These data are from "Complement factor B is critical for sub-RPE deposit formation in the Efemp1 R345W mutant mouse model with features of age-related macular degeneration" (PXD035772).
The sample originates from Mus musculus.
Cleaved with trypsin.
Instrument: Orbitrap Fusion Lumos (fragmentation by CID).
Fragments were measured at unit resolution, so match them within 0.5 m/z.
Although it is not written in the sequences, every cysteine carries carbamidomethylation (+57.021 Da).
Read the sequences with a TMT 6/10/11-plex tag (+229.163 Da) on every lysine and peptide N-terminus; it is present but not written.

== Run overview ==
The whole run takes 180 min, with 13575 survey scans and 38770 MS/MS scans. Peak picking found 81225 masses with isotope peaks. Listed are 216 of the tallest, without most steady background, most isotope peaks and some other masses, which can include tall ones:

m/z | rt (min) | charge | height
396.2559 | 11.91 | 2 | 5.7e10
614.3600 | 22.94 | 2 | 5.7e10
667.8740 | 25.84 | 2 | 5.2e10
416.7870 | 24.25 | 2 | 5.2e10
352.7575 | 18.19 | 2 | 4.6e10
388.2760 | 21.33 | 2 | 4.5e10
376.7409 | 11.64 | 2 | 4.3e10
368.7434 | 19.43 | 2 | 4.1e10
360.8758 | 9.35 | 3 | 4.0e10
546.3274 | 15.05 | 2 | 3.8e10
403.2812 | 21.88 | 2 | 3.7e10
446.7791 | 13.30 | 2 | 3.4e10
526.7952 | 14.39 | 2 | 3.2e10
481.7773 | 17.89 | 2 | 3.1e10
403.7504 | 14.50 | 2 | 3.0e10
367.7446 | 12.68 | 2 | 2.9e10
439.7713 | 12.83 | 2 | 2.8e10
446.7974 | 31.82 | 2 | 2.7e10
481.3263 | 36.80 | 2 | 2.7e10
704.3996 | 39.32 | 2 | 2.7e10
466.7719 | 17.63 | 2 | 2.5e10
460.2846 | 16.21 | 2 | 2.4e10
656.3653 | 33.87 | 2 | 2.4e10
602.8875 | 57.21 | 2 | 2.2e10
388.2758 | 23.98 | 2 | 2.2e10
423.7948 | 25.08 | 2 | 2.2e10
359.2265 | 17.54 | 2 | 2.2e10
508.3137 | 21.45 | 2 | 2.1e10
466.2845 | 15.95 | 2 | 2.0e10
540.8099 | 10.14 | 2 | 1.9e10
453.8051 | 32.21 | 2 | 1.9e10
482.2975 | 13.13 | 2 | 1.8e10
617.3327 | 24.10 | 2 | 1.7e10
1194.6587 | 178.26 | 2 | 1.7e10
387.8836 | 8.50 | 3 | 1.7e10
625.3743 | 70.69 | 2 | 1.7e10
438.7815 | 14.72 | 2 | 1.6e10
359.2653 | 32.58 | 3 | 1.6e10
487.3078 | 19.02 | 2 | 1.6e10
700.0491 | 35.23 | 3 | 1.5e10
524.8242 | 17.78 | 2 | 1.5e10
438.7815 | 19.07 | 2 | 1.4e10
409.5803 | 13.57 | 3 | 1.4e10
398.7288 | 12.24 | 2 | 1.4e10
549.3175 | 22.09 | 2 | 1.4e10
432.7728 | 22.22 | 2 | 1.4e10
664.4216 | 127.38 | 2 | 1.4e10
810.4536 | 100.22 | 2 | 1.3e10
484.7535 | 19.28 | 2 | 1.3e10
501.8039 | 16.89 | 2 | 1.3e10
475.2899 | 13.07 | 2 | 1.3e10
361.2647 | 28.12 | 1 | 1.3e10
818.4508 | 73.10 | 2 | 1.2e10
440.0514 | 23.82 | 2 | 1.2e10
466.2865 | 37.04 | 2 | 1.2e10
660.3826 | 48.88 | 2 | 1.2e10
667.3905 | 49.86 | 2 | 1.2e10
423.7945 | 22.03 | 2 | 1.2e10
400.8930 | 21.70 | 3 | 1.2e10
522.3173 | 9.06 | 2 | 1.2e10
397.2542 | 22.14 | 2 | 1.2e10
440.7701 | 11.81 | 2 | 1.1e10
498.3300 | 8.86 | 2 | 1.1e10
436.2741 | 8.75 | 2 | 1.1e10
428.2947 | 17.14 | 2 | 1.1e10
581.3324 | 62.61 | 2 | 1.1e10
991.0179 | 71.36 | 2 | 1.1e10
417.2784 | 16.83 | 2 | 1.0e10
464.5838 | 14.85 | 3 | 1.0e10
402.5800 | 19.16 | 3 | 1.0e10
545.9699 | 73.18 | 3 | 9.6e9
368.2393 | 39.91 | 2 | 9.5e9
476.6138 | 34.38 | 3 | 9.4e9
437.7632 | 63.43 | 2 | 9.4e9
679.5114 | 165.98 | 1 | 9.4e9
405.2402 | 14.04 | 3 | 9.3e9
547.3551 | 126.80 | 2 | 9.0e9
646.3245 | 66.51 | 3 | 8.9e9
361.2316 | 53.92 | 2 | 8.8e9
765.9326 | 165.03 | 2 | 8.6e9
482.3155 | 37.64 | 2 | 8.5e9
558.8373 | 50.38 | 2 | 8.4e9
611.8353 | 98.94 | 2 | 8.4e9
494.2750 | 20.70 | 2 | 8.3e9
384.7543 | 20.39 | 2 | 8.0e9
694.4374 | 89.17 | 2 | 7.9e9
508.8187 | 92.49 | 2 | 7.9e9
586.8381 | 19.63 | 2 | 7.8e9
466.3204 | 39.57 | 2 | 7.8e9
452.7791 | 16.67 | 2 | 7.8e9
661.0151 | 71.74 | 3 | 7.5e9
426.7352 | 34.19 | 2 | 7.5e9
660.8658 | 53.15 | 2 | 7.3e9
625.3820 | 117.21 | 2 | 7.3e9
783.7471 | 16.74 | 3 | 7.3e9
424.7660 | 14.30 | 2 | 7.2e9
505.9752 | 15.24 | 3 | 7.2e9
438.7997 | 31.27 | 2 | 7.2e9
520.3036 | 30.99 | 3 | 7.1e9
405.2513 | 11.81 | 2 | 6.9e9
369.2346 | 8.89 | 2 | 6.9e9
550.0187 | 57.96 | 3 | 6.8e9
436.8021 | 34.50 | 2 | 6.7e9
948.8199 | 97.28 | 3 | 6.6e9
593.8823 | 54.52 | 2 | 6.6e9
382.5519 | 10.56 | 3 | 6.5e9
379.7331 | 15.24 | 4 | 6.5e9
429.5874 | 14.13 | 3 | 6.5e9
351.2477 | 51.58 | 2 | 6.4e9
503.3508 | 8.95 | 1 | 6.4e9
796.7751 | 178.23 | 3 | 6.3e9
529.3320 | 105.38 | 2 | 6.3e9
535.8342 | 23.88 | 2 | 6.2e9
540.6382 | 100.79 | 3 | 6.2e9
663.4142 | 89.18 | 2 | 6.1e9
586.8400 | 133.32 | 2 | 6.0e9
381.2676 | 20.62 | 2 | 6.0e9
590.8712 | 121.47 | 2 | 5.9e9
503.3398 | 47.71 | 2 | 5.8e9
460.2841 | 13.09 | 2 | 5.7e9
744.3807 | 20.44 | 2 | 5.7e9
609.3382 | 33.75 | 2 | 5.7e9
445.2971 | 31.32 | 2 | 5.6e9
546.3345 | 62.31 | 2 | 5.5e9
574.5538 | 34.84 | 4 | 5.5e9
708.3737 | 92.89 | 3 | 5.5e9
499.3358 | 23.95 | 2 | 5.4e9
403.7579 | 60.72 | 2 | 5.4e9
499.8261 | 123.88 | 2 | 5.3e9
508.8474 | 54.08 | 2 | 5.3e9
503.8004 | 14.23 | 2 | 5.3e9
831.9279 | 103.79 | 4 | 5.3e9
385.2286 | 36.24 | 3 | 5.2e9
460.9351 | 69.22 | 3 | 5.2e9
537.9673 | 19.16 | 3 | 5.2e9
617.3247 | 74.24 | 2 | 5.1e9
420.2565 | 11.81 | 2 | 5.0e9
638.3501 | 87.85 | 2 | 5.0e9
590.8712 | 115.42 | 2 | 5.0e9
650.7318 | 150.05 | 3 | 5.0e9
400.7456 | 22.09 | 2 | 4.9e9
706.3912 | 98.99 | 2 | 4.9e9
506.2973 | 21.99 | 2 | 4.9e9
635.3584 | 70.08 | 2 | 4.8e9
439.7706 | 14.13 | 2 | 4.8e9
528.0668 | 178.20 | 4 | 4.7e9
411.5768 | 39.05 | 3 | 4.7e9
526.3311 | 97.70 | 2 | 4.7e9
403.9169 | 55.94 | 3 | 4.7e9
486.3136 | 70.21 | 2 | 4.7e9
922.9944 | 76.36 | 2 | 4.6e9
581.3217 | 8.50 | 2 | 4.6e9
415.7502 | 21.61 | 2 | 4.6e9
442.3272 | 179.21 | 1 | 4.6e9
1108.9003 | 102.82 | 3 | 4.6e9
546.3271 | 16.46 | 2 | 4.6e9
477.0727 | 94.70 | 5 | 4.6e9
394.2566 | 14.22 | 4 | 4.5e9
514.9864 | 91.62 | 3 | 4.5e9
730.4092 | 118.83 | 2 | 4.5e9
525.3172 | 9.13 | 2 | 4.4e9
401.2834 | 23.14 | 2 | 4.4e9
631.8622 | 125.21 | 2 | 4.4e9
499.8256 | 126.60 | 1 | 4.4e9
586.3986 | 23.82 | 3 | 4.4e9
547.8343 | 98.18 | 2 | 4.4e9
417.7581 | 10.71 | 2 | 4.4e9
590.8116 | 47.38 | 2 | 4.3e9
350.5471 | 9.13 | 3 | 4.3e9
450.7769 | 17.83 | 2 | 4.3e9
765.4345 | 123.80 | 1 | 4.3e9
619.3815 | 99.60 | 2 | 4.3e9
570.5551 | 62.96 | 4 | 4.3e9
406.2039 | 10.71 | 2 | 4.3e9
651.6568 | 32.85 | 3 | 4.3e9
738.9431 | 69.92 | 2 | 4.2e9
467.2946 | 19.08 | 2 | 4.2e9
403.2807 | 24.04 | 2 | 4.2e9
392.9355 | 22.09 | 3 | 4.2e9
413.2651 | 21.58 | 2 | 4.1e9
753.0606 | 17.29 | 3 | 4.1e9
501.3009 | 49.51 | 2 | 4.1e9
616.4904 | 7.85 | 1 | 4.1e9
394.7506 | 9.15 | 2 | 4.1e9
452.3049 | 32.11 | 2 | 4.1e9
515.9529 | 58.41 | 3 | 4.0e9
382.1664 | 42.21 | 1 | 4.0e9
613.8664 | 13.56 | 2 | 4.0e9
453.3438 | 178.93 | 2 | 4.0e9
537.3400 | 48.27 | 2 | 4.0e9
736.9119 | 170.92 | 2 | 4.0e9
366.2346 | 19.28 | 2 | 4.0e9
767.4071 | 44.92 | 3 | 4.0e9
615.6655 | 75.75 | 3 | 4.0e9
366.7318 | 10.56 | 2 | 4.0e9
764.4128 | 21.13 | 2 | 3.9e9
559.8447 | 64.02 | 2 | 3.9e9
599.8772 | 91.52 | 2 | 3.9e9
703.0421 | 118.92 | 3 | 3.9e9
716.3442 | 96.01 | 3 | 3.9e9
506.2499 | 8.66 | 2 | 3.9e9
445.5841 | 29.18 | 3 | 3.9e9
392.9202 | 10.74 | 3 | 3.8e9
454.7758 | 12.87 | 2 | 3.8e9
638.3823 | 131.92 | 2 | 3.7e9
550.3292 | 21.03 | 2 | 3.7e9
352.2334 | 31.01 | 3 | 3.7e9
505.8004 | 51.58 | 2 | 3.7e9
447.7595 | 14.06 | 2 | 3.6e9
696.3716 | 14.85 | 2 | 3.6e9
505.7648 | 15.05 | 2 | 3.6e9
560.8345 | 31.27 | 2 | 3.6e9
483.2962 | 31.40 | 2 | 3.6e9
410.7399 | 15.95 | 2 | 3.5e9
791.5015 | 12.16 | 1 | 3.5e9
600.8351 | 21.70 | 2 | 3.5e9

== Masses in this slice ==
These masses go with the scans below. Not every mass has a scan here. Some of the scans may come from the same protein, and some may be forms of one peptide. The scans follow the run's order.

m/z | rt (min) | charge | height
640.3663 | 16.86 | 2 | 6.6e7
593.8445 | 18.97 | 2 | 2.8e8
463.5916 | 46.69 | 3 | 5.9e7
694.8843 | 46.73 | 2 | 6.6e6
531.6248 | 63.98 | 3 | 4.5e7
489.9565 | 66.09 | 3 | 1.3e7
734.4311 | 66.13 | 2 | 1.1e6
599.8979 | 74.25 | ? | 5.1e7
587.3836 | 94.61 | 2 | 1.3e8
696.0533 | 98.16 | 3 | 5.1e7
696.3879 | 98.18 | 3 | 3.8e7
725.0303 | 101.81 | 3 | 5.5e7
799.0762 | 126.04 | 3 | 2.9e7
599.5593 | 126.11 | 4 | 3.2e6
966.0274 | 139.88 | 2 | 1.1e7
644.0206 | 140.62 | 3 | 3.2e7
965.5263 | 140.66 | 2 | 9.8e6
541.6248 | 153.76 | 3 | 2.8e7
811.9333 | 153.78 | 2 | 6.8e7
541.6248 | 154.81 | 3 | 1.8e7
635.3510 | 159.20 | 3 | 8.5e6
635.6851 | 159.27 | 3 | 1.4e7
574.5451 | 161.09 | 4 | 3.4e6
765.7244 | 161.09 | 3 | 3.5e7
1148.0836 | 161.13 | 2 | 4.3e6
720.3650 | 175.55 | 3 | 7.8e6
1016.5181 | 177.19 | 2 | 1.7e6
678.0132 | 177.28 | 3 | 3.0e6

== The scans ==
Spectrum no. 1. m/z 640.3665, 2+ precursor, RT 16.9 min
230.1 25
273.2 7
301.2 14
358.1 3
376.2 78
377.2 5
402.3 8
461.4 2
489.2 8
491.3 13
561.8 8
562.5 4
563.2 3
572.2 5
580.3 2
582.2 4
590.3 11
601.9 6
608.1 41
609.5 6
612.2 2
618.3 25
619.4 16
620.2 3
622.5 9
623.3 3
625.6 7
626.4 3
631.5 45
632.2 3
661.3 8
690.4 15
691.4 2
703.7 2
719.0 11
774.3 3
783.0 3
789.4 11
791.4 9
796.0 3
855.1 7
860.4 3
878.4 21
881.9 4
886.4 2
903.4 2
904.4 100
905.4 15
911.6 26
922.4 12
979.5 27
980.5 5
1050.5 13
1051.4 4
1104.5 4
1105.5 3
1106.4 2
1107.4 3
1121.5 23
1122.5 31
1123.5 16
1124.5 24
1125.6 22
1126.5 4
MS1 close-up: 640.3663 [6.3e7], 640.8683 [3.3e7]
Peak identities:
376.2	y1 +K
491.3	y2 +D
619.4	y3 +Q
690.4	y4 +A
791.4	y5 +T
878.4	y6 +S
979.5	y7 +T
301.2	b1 +A
402.3	b2 +T
489.2	b3 +S
590.3	b4 +T
661.3	b5 +A
789.4	b6 +Q
904.4	b7 +D
358.1	y1-H2O
774.3	y5-NH3
860.4	y6-H2O
572.2	b4-H2O
886.4	b7-H2O
273.2	a1
461.4	a3
631.5	prec-H2O²⁺
377.2	y1 M+1
620.2	y3 M+1
691.4	y4 M+1
905.4	b7 M+1
980.5	y7 M+1
Interpretation: ATSTAQDK (prob. 99%)

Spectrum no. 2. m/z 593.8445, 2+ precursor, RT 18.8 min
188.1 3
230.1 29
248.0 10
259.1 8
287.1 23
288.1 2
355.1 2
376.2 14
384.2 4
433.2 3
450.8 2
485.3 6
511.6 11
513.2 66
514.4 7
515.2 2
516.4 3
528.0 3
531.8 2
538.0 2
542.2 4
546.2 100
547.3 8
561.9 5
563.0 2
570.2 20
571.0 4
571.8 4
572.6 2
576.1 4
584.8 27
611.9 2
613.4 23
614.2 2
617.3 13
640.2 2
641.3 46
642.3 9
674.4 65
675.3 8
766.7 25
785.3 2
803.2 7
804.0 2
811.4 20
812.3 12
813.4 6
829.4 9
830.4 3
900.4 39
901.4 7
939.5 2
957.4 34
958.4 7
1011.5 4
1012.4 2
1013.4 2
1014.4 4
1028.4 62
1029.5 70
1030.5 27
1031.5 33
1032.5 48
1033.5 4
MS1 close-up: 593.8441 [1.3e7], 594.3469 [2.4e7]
Peak identities:
376.2	y1 +K
433.2	y2 +G
546.2	y3 +P(+15.99)
617.3	y4 +A
674.4	y5 +G
900.4	y7 +PE
450.8	y7²⁺
287.1	b1 +G
384.2	b2 +P
513.2	b3 +E
570.2	b4 +G
641.3	b5 +A
811.4	b7 +P(+15.99)G
259.1	a1
485.3	a3
584.8	prec-H2O²⁺
514.4	b3 M+1
547.3	y3 M+1
642.3	b5 M+1
675.3	y5 M+1
812.3	b7 M+1
901.4	y7 M+1
Interpretation: GPEGAP(+15.99)GK (prob. 90%)

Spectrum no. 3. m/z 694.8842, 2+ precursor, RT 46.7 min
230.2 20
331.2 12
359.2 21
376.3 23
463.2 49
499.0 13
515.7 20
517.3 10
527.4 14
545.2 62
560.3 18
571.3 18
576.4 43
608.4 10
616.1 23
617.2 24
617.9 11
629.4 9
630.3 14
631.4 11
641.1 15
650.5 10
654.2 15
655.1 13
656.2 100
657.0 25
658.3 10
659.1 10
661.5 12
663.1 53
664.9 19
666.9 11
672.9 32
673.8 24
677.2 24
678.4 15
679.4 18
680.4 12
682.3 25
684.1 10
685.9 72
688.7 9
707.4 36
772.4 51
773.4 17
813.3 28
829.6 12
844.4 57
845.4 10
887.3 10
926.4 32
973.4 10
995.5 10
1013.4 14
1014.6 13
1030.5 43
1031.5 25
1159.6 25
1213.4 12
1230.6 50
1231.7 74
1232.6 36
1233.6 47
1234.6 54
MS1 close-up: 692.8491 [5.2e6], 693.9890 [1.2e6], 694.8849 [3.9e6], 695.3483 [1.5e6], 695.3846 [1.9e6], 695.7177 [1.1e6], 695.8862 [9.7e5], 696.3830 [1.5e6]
Peak identities:
376.3	y1 +K
463.2	y2 +S
576.4	y3 +L
707.4	y4 +M
844.4	y5 +H
973.4	y6 +E
1030.5	y7 +G
359.2	b1 +E
545.2	b3 +GE
682.3	b4 +H
813.3	b5 +M
926.4	b6 +L
1013.4	b7 +S
995.5	b7-H2O
331.2	a1
517.3	a3
685.9	prec-H2O²⁺
845.4	y5 M+1
1031.5	y7 M+1
Interpretation: EGEHMLSK (prob. 99%)

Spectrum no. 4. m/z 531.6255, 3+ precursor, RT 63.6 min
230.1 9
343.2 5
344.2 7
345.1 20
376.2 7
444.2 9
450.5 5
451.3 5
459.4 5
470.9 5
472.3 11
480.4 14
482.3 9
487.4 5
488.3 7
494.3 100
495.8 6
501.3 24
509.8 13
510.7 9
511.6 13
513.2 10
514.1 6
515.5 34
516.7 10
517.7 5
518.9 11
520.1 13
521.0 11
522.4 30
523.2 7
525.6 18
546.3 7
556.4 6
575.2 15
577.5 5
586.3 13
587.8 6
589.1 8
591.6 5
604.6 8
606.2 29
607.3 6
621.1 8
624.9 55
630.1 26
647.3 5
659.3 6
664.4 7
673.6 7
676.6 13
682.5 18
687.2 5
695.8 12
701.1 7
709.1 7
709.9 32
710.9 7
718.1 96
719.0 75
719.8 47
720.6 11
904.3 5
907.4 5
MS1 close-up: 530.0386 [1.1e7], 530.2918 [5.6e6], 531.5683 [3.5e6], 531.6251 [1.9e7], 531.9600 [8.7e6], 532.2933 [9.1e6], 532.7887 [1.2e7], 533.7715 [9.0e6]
Peak identities:
606.2	y5
482.3	y6²⁺ +K
575.2	y7²⁺ +W
624.9	y8²⁺ +V
345.1	b1 +D
444.2	b2 +V
494.3	b4²⁺ +WK
586.3	b6²⁺ +PS
709.9	b8²⁺ +SC
630.1	b7²⁺ or b3
525.6	prec-H2O³⁺
607.3	y5 M+1
Interpretation: DVWKPSSCR (prob. 99%)

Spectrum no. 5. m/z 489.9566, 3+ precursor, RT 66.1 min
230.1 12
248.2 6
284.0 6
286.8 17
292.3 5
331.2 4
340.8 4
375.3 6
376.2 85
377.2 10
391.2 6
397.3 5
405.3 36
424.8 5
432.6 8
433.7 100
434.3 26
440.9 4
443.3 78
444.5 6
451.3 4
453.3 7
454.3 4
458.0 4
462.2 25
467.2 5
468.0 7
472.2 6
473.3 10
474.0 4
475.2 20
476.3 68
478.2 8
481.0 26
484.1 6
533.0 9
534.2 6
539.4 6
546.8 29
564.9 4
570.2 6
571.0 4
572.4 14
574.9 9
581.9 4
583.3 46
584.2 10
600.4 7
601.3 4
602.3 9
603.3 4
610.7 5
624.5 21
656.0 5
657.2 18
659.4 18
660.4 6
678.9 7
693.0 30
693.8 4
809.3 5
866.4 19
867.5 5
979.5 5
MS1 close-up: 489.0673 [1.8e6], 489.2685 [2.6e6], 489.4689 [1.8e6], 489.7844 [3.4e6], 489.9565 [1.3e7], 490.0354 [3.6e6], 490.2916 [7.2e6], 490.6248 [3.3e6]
Peak identities:
376.2	y1 +K
602.3	y3 +II
659.4	y4 +G
443.3	y6²⁺ +PE
583.3	b3 +HTD
340.8	b4²⁺ +P
405.3	b5²⁺ +E
866.4	b6 +G
433.7	b6²⁺
979.5	b7 +I
546.8	b8²⁺ +I
377.2	y1 M+1
584.2	b3 M+1
603.3	y3 M+1
660.4	y4 M+1
Interpretation: HTDPEGIIK (prob. 99%)

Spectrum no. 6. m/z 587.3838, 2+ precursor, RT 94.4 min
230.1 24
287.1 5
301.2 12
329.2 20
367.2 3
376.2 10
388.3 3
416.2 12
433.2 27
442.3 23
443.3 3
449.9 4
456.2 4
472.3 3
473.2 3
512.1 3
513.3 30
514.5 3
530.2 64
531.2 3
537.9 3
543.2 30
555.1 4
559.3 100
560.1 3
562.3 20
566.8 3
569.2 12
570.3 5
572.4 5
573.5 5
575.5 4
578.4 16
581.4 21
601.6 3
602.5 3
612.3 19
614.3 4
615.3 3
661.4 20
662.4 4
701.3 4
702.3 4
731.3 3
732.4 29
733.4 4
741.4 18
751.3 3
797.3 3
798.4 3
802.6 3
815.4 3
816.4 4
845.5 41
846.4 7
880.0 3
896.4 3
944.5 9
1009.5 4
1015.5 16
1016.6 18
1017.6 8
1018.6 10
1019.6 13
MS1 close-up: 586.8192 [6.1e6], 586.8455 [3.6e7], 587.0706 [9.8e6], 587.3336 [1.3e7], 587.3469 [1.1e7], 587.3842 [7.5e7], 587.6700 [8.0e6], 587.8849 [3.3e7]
Peak identities:
376.2	y1 +K
433.2	y2 +G
562.3	y3 +E
661.4	y4 +V
732.4	y5 +A
845.5	y6 +L
329.2	b1 +V
442.3	b2 +L
513.3	b3 +A
612.3	b4 +V
741.4	b5 +E
798.4	b6 +G
416.2	y2-NH3
301.2	a1
578.4	prec-H2O²⁺
443.3	b2 M+1
514.5	b3 M+1
662.4	y4 M+1
733.4	y5 M+1
846.4	y6 M+1
Interpretation: VLAVEGK (prob. 99%)

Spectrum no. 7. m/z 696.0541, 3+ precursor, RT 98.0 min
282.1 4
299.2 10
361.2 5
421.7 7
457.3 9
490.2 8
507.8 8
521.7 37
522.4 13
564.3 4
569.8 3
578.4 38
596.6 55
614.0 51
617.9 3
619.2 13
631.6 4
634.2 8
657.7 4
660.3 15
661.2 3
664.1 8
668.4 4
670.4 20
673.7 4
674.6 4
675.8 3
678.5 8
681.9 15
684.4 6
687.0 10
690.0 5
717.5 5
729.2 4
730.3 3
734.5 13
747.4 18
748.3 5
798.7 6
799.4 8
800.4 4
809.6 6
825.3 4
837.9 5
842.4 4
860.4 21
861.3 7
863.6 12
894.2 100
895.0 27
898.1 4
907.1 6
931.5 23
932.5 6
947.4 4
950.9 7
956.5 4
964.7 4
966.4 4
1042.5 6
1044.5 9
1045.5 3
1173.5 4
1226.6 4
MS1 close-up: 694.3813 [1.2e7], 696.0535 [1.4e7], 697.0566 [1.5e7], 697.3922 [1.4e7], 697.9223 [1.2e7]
Peak identities:
361.2	y3 +SVR
490.2	y4 +E
619.2	y5 +E
747.4	y6 +Q
860.4	y7 +L
931.5	y8 +A
1044.5	y9 +L
1173.5	y10 +E
687.0	y12²⁺ +QA
1042.5	b8
521.7	b8²⁺
578.4	b9²⁺ +L
1226.6	b10 +A
614.0	b10²⁺
670.4	b11²⁺ +L
734.5	b12²⁺ +Q
799.4	b13²⁺ +E
863.6	b14²⁺ +E
907.1	b15²⁺ +S
956.5	b16²⁺ +V
457.3	b7²⁺ or y8-H2O²⁺
748.3	y6 M+1
861.3	y7 M+1
932.5	y8 M+1
1045.5	y9 M+1
Interpretation: RLSGAQAELALQEESVR (prob. 99%)

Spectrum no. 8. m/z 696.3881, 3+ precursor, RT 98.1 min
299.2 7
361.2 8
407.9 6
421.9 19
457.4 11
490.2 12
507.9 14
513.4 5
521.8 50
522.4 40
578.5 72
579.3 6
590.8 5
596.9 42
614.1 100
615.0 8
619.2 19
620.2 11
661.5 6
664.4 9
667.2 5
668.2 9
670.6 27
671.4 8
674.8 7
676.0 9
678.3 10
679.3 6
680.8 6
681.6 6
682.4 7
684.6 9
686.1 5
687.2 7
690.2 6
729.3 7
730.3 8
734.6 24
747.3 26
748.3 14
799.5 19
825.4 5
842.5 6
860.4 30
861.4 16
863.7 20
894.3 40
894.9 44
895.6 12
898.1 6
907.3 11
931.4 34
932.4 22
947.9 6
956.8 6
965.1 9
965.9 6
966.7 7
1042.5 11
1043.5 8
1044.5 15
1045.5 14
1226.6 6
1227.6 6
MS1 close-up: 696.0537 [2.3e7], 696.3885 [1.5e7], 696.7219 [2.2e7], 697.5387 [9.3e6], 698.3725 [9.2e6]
Peak identities:
361.2	y3 +SVR
490.2	y4 +E
619.2	y5 +E
747.3	y6 +Q
860.4	y7 +L
931.4	y8 +A
1044.5	y9 +L
687.2	y12²⁺ +QAE
421.9	b6²⁺
1042.5	b8 +AE
521.8	b8²⁺
578.5	b9²⁺ +L
1226.6	b10 +A
614.1	b10²⁺
670.6	b11²⁺ +L
734.6	b12²⁺ +Q
863.7	b14²⁺ +EE
907.3	b15²⁺ +S
729.3	y6-H2O
730.3	y6-NH3
825.4	b6-NH3
457.4	b7²⁺ or y8-H2O²⁺
678.3	y12-NH3²⁺ or y12-H2O²⁺
748.3	y6 M+1
861.4	y7 M+1
932.4	y8 M+1
1043.5	b8 M+1
Interpretation: RLSGAQAELALQEESVR as its M+1 isotope (prob. 99%)

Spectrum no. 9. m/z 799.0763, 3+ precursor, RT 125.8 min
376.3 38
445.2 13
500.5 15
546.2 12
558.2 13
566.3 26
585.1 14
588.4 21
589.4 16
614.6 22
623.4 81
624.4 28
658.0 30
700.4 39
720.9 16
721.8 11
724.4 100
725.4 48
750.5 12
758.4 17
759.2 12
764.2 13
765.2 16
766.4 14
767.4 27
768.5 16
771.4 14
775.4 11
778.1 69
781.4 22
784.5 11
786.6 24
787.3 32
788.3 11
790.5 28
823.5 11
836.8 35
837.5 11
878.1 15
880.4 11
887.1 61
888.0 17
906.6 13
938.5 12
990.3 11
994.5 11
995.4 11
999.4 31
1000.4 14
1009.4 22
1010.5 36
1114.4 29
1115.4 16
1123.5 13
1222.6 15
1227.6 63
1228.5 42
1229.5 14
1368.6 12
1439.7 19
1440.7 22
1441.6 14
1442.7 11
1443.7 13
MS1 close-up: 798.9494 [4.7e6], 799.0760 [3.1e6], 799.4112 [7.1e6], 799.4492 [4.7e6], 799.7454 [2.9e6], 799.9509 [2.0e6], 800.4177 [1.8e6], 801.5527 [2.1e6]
Peak identities:
376.3	y1 +K
566.3	y2 +W(+3.99)
623.4	y3 +G
724.4	y4 +T
823.5	y5 +V
880.4	y6 +G
994.5	y8 +GG
585.1	y10²⁺ +SS
999.4	b7
1114.4	b8 +D
1227.6	b9 +I
614.6	b9²⁺
658.0	b10²⁺ +S
787.3	b14²⁺
836.8	b15²⁺ +V
887.1	b16²⁺ +T
1010.5	b18²⁺ +GW(+3.99)
1440.7	b12-H2O
720.9	b12-H2O²⁺
778.1	b14-H2O²⁺
878.1	b16-H2O²⁺
906.6	b17-H2O²⁺
758.4	b13²⁺ or a5
624.4	y3 M+1
725.4	y4 M+1
1000.4	b7 M+1
1115.4	b8 M+1
1228.5	b9 M+1
1441.6	b12-H2O M+1
Interpretation: EPNSENVDISSGGGVTGW(+3.99)K (prob. 90%)

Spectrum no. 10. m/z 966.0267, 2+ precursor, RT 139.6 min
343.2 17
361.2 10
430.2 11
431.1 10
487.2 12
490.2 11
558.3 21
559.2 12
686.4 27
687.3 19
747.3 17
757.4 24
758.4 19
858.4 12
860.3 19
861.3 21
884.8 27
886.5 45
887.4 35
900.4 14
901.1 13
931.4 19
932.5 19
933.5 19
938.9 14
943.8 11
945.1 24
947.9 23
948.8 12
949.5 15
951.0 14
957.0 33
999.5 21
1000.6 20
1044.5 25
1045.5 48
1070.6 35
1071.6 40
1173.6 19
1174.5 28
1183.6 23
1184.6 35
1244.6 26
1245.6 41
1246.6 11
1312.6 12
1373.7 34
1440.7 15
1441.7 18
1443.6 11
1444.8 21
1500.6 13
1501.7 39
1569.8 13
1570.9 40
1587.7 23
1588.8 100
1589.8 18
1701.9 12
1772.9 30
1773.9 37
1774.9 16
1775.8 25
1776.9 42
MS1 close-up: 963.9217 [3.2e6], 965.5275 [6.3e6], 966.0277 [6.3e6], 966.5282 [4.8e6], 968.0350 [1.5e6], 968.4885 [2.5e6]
Peak identities:
361.2	y3 +SVR
490.2	y4 +E
747.3	y6 +QE
860.3	y7 +L
931.4	y8 +A
1044.5	y9 +L
1173.6	y10 +E
1244.6	y11 +A
1443.6	y13 +AQ
1500.6	y14 +G
1587.7	y15 +S
430.2	b2 +LS
487.2	b3 +G
558.3	b4 +A
686.4	b5 +Q
757.4	b6 +A
886.5	b7 +E
999.5	b8 +L
1070.6	b9 +A
1183.6	b10 +L
1440.7	b12 +QE
858.4	a7
343.2	b1 or y3-H2O
1569.8	b13 or y15-H2O
Interpretation: LSGAQAELALQEESVR as its M+1 isotope (prob. 85%); LSGAQ(+0.98)AELALQEESVR (prob. 10%)

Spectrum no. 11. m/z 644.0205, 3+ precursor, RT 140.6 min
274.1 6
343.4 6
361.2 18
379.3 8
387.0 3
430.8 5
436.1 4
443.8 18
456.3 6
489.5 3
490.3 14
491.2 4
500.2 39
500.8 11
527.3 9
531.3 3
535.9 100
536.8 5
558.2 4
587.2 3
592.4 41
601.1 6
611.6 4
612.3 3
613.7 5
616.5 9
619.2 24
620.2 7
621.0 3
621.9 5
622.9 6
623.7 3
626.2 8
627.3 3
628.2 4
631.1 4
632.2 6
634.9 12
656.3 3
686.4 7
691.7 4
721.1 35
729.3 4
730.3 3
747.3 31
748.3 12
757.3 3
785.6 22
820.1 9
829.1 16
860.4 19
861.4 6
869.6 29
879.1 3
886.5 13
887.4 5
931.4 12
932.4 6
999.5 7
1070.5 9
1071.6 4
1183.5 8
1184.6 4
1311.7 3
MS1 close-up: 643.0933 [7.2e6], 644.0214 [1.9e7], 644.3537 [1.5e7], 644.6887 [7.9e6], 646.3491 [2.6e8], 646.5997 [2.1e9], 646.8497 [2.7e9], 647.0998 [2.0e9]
Compared with scan 7, this peptide measures about 156.10 Da lighter. The peaks in common include scan 7's y3, y4, y5, y6, y7 and y8. Moved by the same mass, divided by the ion's charge: scan 7's b8 to 886.5 (b7 here), b8²⁺ to 443.8 (b7²⁺ here), b9²⁺ to 500.2 (b8²⁺ here), b10 to 1070.5 (b9 here), b10²⁺ to 535.9 (b9²⁺ here).
Peak identities:
274.1	y2 +VR
361.2	y3 +S
490.3	y4 +E
619.2	y5 +E
747.3	y6 +Q
860.4	y7 +L
430.8	y7²⁺
931.4	y8 +A
587.2	y10²⁺ +EL
622.9	y11²⁺ +A
558.2	b4
686.4	b5 +Q
757.3	b6 +A
886.5	b7 +E
443.8	b7²⁺
999.5	b8 +L
500.2	b8²⁺
1070.5	b9 +A
535.9	b9²⁺
1183.5	b10 +L
592.4	b10²⁺
1311.7	b11 +Q
656.3	b11²⁺
721.1	b12²⁺ +E
829.1	b14²⁺ +ES
820.1	b14-H2O²⁺
869.6	b15-H2O²⁺
527.3	b9-H2O²⁺ or b9-NH3²⁺
785.6	b13²⁺ or y15-H2O²⁺
620.2	y5 M+1
748.3	y6 M+1
861.4	y7 M+1
887.4	b7 M+1
932.4	y8 M+1
1071.6	b9 M+1
1184.6	b10 M+1
Interpretation: LSGAQAELALQEESVR (prob. 99%)

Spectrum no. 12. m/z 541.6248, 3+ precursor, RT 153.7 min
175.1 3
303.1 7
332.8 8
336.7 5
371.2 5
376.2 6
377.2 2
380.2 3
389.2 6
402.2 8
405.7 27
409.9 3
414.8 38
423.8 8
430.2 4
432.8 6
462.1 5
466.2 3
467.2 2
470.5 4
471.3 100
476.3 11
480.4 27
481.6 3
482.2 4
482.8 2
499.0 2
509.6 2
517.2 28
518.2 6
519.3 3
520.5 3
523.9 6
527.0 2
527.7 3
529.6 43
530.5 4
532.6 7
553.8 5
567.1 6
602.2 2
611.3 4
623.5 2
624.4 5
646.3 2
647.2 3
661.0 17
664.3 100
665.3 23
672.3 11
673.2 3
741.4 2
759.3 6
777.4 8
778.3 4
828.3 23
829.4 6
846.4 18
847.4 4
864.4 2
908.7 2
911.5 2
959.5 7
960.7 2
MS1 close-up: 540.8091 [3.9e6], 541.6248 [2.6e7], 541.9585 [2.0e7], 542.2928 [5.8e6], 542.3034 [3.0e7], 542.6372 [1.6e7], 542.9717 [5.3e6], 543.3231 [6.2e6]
Peak identities:
175.1	y1 +R
303.1	y2 +Q
402.2	y3 +V
517.2	y4 +D
664.3	y5 +F
777.4	y6 +L
389.2	y6²⁺
864.4	y7 +S
432.8	y7²⁺
476.3	y8²⁺ +S
430.2	b2 +EA
672.3	b4 +LE
759.3	b5 +S
846.4	b6 +S
959.5	b7 +L
480.4	b7²⁺
553.8	b8²⁺ +F
611.3	b9²⁺ +D
661.0	b10²⁺ +V
647.2	y5-NH3
828.3	b6-H2O
414.8	b6-H2O²⁺
471.3	b7-H2O²⁺
518.2	y4 M+1
665.3	y5 M+1
673.2	b4 M+1
778.3	y6 M+1
829.4	b6-H2O M+1
Interpretation: EALESSLFDVQR (prob. 99%)

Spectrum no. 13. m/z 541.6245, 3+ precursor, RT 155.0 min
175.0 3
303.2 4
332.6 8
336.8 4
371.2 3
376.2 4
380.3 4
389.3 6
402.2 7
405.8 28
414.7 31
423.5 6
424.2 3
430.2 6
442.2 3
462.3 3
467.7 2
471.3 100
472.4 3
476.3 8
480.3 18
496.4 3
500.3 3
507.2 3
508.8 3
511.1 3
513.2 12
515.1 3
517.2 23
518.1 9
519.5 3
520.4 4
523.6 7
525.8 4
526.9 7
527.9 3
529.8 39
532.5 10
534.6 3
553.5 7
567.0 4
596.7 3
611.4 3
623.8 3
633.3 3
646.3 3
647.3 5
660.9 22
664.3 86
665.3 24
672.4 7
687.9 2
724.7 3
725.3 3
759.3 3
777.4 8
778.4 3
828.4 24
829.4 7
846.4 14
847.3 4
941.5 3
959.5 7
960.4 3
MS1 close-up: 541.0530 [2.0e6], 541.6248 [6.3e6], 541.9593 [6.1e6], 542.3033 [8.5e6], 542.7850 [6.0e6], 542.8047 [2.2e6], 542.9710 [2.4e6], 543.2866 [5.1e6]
The same precursor as scan 12. The peaks in common include that scan's b10²⁺, y1, y2, y4, y5, y6, y6²⁺ and y8²⁺.
Peak identities:
175.0	y1 +R
303.2	y2 +Q
517.2	y4 +DV
664.3	y5 +F
777.4	y6 +L
389.3	y6²⁺
476.3	y8²⁺ +SS
430.2	b2 +EA
672.4	b4 +LE
846.4	b6 +SS
959.5	b7 +L
480.3	b7²⁺
660.9	b10²⁺ +FDV
646.3	y5-H2O
647.3	y5-NH3
532.5	y9-NH3²⁺
828.4	b6-H2O
414.7	b6-H2O²⁺
941.5	b7-H2O
471.3	b7-H2O²⁺
518.1	y4 M+1
665.3	y5 M+1
778.4	y6 M+1
829.4	b6-H2O M+1
847.3	b6 M+1
960.4	b7 M+1
Interpretation: EALESSLFDVQR (prob. 99%)

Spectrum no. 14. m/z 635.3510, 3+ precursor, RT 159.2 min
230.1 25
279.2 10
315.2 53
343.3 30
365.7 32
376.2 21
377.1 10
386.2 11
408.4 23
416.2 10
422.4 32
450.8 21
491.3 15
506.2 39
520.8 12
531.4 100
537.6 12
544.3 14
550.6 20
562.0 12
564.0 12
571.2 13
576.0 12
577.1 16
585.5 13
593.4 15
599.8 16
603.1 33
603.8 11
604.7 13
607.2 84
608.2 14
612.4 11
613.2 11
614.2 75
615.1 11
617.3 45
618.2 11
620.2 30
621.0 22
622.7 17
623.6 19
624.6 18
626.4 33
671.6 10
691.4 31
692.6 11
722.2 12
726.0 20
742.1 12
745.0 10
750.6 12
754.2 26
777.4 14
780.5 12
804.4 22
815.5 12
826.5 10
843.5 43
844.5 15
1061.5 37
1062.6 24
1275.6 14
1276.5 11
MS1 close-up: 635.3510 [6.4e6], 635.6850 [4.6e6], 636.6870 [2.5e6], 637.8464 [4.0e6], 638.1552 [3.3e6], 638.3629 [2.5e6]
Peak identities:
416.2	y4
544.3	y5 +Q
691.4	y6 +F
804.4	y7 +I
1061.5	y9 +PC
531.4	y9²⁺
1275.6	y11 +TI
386.2	b1 +R
315.2	b4²⁺ +AGD
365.7	b5²⁺ +T
843.5	b6 +I
422.4	b6²⁺
550.6	b8²⁺ +PC
607.2	b9²⁺ +I
745.0	b11²⁺ +FQ
780.5	b12²⁺ +A
612.4	b4-NH3
826.5	b6-NH3
815.5	a6
692.6	y6 M+1
844.5	b6 M+1
1062.6	y9 M+1
1276.5	y11 M+1
Interpretation: RAGDTIPCIFQAVAR (prob. 99%)

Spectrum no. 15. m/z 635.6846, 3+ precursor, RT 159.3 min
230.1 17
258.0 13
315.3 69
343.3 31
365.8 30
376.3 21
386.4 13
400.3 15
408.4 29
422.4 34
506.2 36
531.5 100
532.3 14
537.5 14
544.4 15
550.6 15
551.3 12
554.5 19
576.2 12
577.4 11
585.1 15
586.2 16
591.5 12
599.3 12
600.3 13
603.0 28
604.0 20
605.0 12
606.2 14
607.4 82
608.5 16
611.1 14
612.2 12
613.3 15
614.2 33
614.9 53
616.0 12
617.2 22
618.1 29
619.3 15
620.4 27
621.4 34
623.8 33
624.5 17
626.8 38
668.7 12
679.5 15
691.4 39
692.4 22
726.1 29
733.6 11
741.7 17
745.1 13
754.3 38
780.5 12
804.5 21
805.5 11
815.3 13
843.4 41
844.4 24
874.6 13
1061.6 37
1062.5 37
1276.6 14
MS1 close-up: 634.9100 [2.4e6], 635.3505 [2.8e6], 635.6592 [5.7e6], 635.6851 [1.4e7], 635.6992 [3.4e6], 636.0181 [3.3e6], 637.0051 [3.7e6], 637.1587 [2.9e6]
Peak identities:
544.4	y5
691.4	y6 +F
804.5	y7 +I
1061.6	y9 +PC
531.5	y9²⁺
386.4	b1 +R
258.0	b3²⁺ +AG
315.3	b4²⁺ +D
365.8	b5²⁺ +T
843.4	b6 +I
422.4	b6²⁺
550.6	b8²⁺ +PC
607.4	b9²⁺ +I
745.1	b11²⁺ +FQ
780.5	b12²⁺ +A
692.4	y6 M+1
805.5	y7 M+1
844.4	b6 M+1
Interpretation: RAGDTIPCIFQAVAR as its M+1 isotope (prob. 99%)

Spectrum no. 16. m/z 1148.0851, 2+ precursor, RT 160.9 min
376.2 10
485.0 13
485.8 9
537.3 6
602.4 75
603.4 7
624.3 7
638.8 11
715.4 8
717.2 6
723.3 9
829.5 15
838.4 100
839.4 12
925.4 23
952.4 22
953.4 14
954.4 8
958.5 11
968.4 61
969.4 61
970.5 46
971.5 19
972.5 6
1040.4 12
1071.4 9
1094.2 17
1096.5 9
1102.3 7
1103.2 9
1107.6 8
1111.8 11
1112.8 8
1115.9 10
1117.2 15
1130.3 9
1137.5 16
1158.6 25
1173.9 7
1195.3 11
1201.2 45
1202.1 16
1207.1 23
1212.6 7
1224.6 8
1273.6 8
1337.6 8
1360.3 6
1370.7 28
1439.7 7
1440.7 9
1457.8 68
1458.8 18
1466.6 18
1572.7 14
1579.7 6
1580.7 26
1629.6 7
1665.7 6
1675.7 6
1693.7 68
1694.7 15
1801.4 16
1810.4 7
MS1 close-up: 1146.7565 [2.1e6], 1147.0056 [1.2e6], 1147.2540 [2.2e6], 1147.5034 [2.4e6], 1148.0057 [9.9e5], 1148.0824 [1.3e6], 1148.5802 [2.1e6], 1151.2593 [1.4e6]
Peak identities:
376.2	y1 +K
602.4	y3 +PE
715.4	y4 +I
829.5	y5 +N
958.5	y6 +E
1158.6	y8 +SL
1273.6	y9 +D
1370.7	y10 +P
1457.8	y11 +S
1572.7	y12 +D
537.3	b2 +CF
624.3	b3 +S
723.3	b4 +V
838.4	b5 +D
925.4	b6 +S
1137.5	b8 +PD
1224.6	b9 +S
1337.6	b10 +L
1466.6	b11 +E
1580.7	b12 +N
1693.7	b13 +I
1439.7	y11-H2O
1440.7	y11-NH3
1675.7	b13-H2O
1665.7	a13
603.4	y3 M+1
839.4	b5 M+1
1458.8	y11 M+1
1694.7	b13 M+1
Interpretation: CFSVDSPDSLENIPEK (prob. 99%)

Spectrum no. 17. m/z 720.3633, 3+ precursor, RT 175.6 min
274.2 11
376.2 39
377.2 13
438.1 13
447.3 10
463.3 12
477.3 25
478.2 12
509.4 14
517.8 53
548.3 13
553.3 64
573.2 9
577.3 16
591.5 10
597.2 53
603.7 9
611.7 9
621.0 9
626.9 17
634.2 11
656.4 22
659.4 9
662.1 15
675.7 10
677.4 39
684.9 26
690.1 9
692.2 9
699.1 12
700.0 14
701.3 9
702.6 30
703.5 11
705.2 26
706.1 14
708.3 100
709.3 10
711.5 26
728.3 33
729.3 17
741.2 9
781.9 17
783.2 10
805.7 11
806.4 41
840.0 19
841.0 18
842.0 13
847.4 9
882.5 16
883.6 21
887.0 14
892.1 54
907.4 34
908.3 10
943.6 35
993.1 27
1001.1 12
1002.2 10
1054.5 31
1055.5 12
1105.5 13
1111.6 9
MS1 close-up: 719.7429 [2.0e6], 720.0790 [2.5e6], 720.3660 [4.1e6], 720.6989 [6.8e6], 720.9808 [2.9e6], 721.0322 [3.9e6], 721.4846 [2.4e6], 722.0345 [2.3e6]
Peak identities:
274.2	y2 +VR
577.3	y4 +W(+3.99)L
705.2	y5 +Q
806.4	y6 +T
907.4	y7 +T
1054.5	y8 +F
621.0	y10²⁺ +DA
684.9	y11²⁺ +Q
781.9	y13²⁺ +PP
597.2	b3 +YGM(+15.99)
1105.5	b8
553.3	b8²⁺
626.9	b9²⁺ +F
677.4	b10²⁺ +T
728.3	b11²⁺ +T
887.0	b13²⁺ +QW(+3.99)
943.6	b14²⁺ +L
993.1	b15²⁺ +V
706.1	y5 M+1
908.3	y7 M+1
1055.5	y8 M+1
Interpretation: YGM(+15.99)PPQDAFTTQW(+3.99)LVR (prob. 85%)

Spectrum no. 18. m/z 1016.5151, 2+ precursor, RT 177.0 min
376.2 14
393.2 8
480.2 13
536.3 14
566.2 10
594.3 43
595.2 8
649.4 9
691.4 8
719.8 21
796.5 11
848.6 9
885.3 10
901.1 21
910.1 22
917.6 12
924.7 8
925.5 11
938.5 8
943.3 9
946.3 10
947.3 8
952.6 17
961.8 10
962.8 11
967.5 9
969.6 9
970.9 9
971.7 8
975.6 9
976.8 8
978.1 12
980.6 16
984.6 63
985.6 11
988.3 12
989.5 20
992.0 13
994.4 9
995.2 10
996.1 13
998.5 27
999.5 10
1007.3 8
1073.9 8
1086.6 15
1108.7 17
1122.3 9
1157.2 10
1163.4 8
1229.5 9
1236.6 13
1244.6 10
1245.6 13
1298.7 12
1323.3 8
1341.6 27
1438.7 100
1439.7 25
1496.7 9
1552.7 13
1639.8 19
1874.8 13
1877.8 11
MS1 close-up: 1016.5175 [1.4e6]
Peak identities:
376.2	y1 +K
536.3	y2 +C
649.4	y3 +L
796.5	y4 +F
925.5	y5 +E
1244.6	y8 +SMT
1341.6	y9 +P
1438.7	y10 +P
719.8	y10²⁺
1552.7	y11 +N
1639.8	y12 +S
393.2	b1 +Y
480.2	b2 +S
594.3	b3 +N
691.4	b4 +P
1236.6	b9
1496.7	b11 +FL
566.2	a3
1007.3	prec-H2O²⁺
595.2	b3 M+1
1439.7	y10 M+1
Interpretation: YSNPPSMTEFLCK (prob. 99%)

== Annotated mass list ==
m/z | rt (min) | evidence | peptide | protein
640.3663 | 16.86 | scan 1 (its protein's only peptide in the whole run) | ATSTAQDK | Vasn (rests on one peptide)
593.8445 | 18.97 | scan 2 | GPEGAP(+15.99)GK | Col2a1
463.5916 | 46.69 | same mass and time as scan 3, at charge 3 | EGEHMLSK | Synj1
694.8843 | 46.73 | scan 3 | EGEHMLSK | Synj1
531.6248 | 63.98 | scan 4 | DVWKPSSCR | Col2a1
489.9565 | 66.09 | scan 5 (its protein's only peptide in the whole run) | HTDPEGIIK | Hlcs (rests on one peptide)
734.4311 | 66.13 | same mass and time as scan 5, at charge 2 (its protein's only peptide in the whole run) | HTDPEGIIK | Hlcs (rests on one peptide)
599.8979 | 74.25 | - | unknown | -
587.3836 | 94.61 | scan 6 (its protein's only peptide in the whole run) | VLAVEGK | Sptb (rests on one peptide)
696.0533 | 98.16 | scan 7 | RLSGAQAELALQEESVR | Crocc
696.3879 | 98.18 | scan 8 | RLSGAQAELALQEESVR as its M+1 isotope | Crocc
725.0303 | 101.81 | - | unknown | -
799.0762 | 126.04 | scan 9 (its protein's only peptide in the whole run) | EPNSENVDISSGGGVTGW(+3.99)K | Rab10 (rests on one peptide)
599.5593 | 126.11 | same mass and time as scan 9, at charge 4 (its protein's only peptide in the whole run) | EPNSENVDISSGGGVTGW(+3.99)K | Rab10 (rests on one peptide)
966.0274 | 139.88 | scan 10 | LSGAQAELALQEESVR as its M+1 isotope | Crocc
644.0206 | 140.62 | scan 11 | LSGAQAELALQEESVR | Crocc
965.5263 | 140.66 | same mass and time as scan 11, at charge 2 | LSGAQAELALQEESVR | Crocc
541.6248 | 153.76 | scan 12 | EALESSLFDVQR | Crocc
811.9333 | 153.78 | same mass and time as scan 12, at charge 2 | EALESSLFDVQR | Crocc
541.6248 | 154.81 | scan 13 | EALESSLFDVQR | Crocc
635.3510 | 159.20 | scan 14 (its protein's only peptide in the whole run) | RAGDTIPCIFQAVAR | Slc27a1 (rests on one peptide)
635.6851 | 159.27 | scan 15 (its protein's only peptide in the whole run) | RAGDTIPCIFQAVAR as its M+1 isotope | Slc27a1 (rests on one peptide)
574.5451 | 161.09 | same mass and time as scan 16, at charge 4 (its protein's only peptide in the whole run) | CFSVDSPDSLENIPEK | Rhob (rests on one peptide)
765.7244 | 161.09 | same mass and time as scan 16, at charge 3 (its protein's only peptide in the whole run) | CFSVDSPDSLENIPEK | Rhob (rests on one peptide)
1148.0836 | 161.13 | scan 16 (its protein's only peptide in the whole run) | CFSVDSPDSLENIPEK | Rhob (rests on one peptide)
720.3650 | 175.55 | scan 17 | YGM(+15.99)PPQDAFTTQW(+3.99)LVR | Chd4
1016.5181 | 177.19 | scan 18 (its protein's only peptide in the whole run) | YSNPPSMTEFLCK | Agpat5 (rests on one peptide)
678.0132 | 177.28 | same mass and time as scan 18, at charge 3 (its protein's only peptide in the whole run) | YSNPPSMTEFLCK | Agpat5 (rests on one peptide)

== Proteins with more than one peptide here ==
- Scans 2 and 4: 2 peptides of Collagen alpha-1(II) chain (Col2a1, P28481). These scans cover residues 45-53 and 774-781 of its 1487 residues.
- Scans 7, 8, 10, 11, 12 and 13: 3 peptides of Rootletin (Crocc, Q8CJ40). These scans cover residues 908-919 and 1566-1582 of its 2009 residues.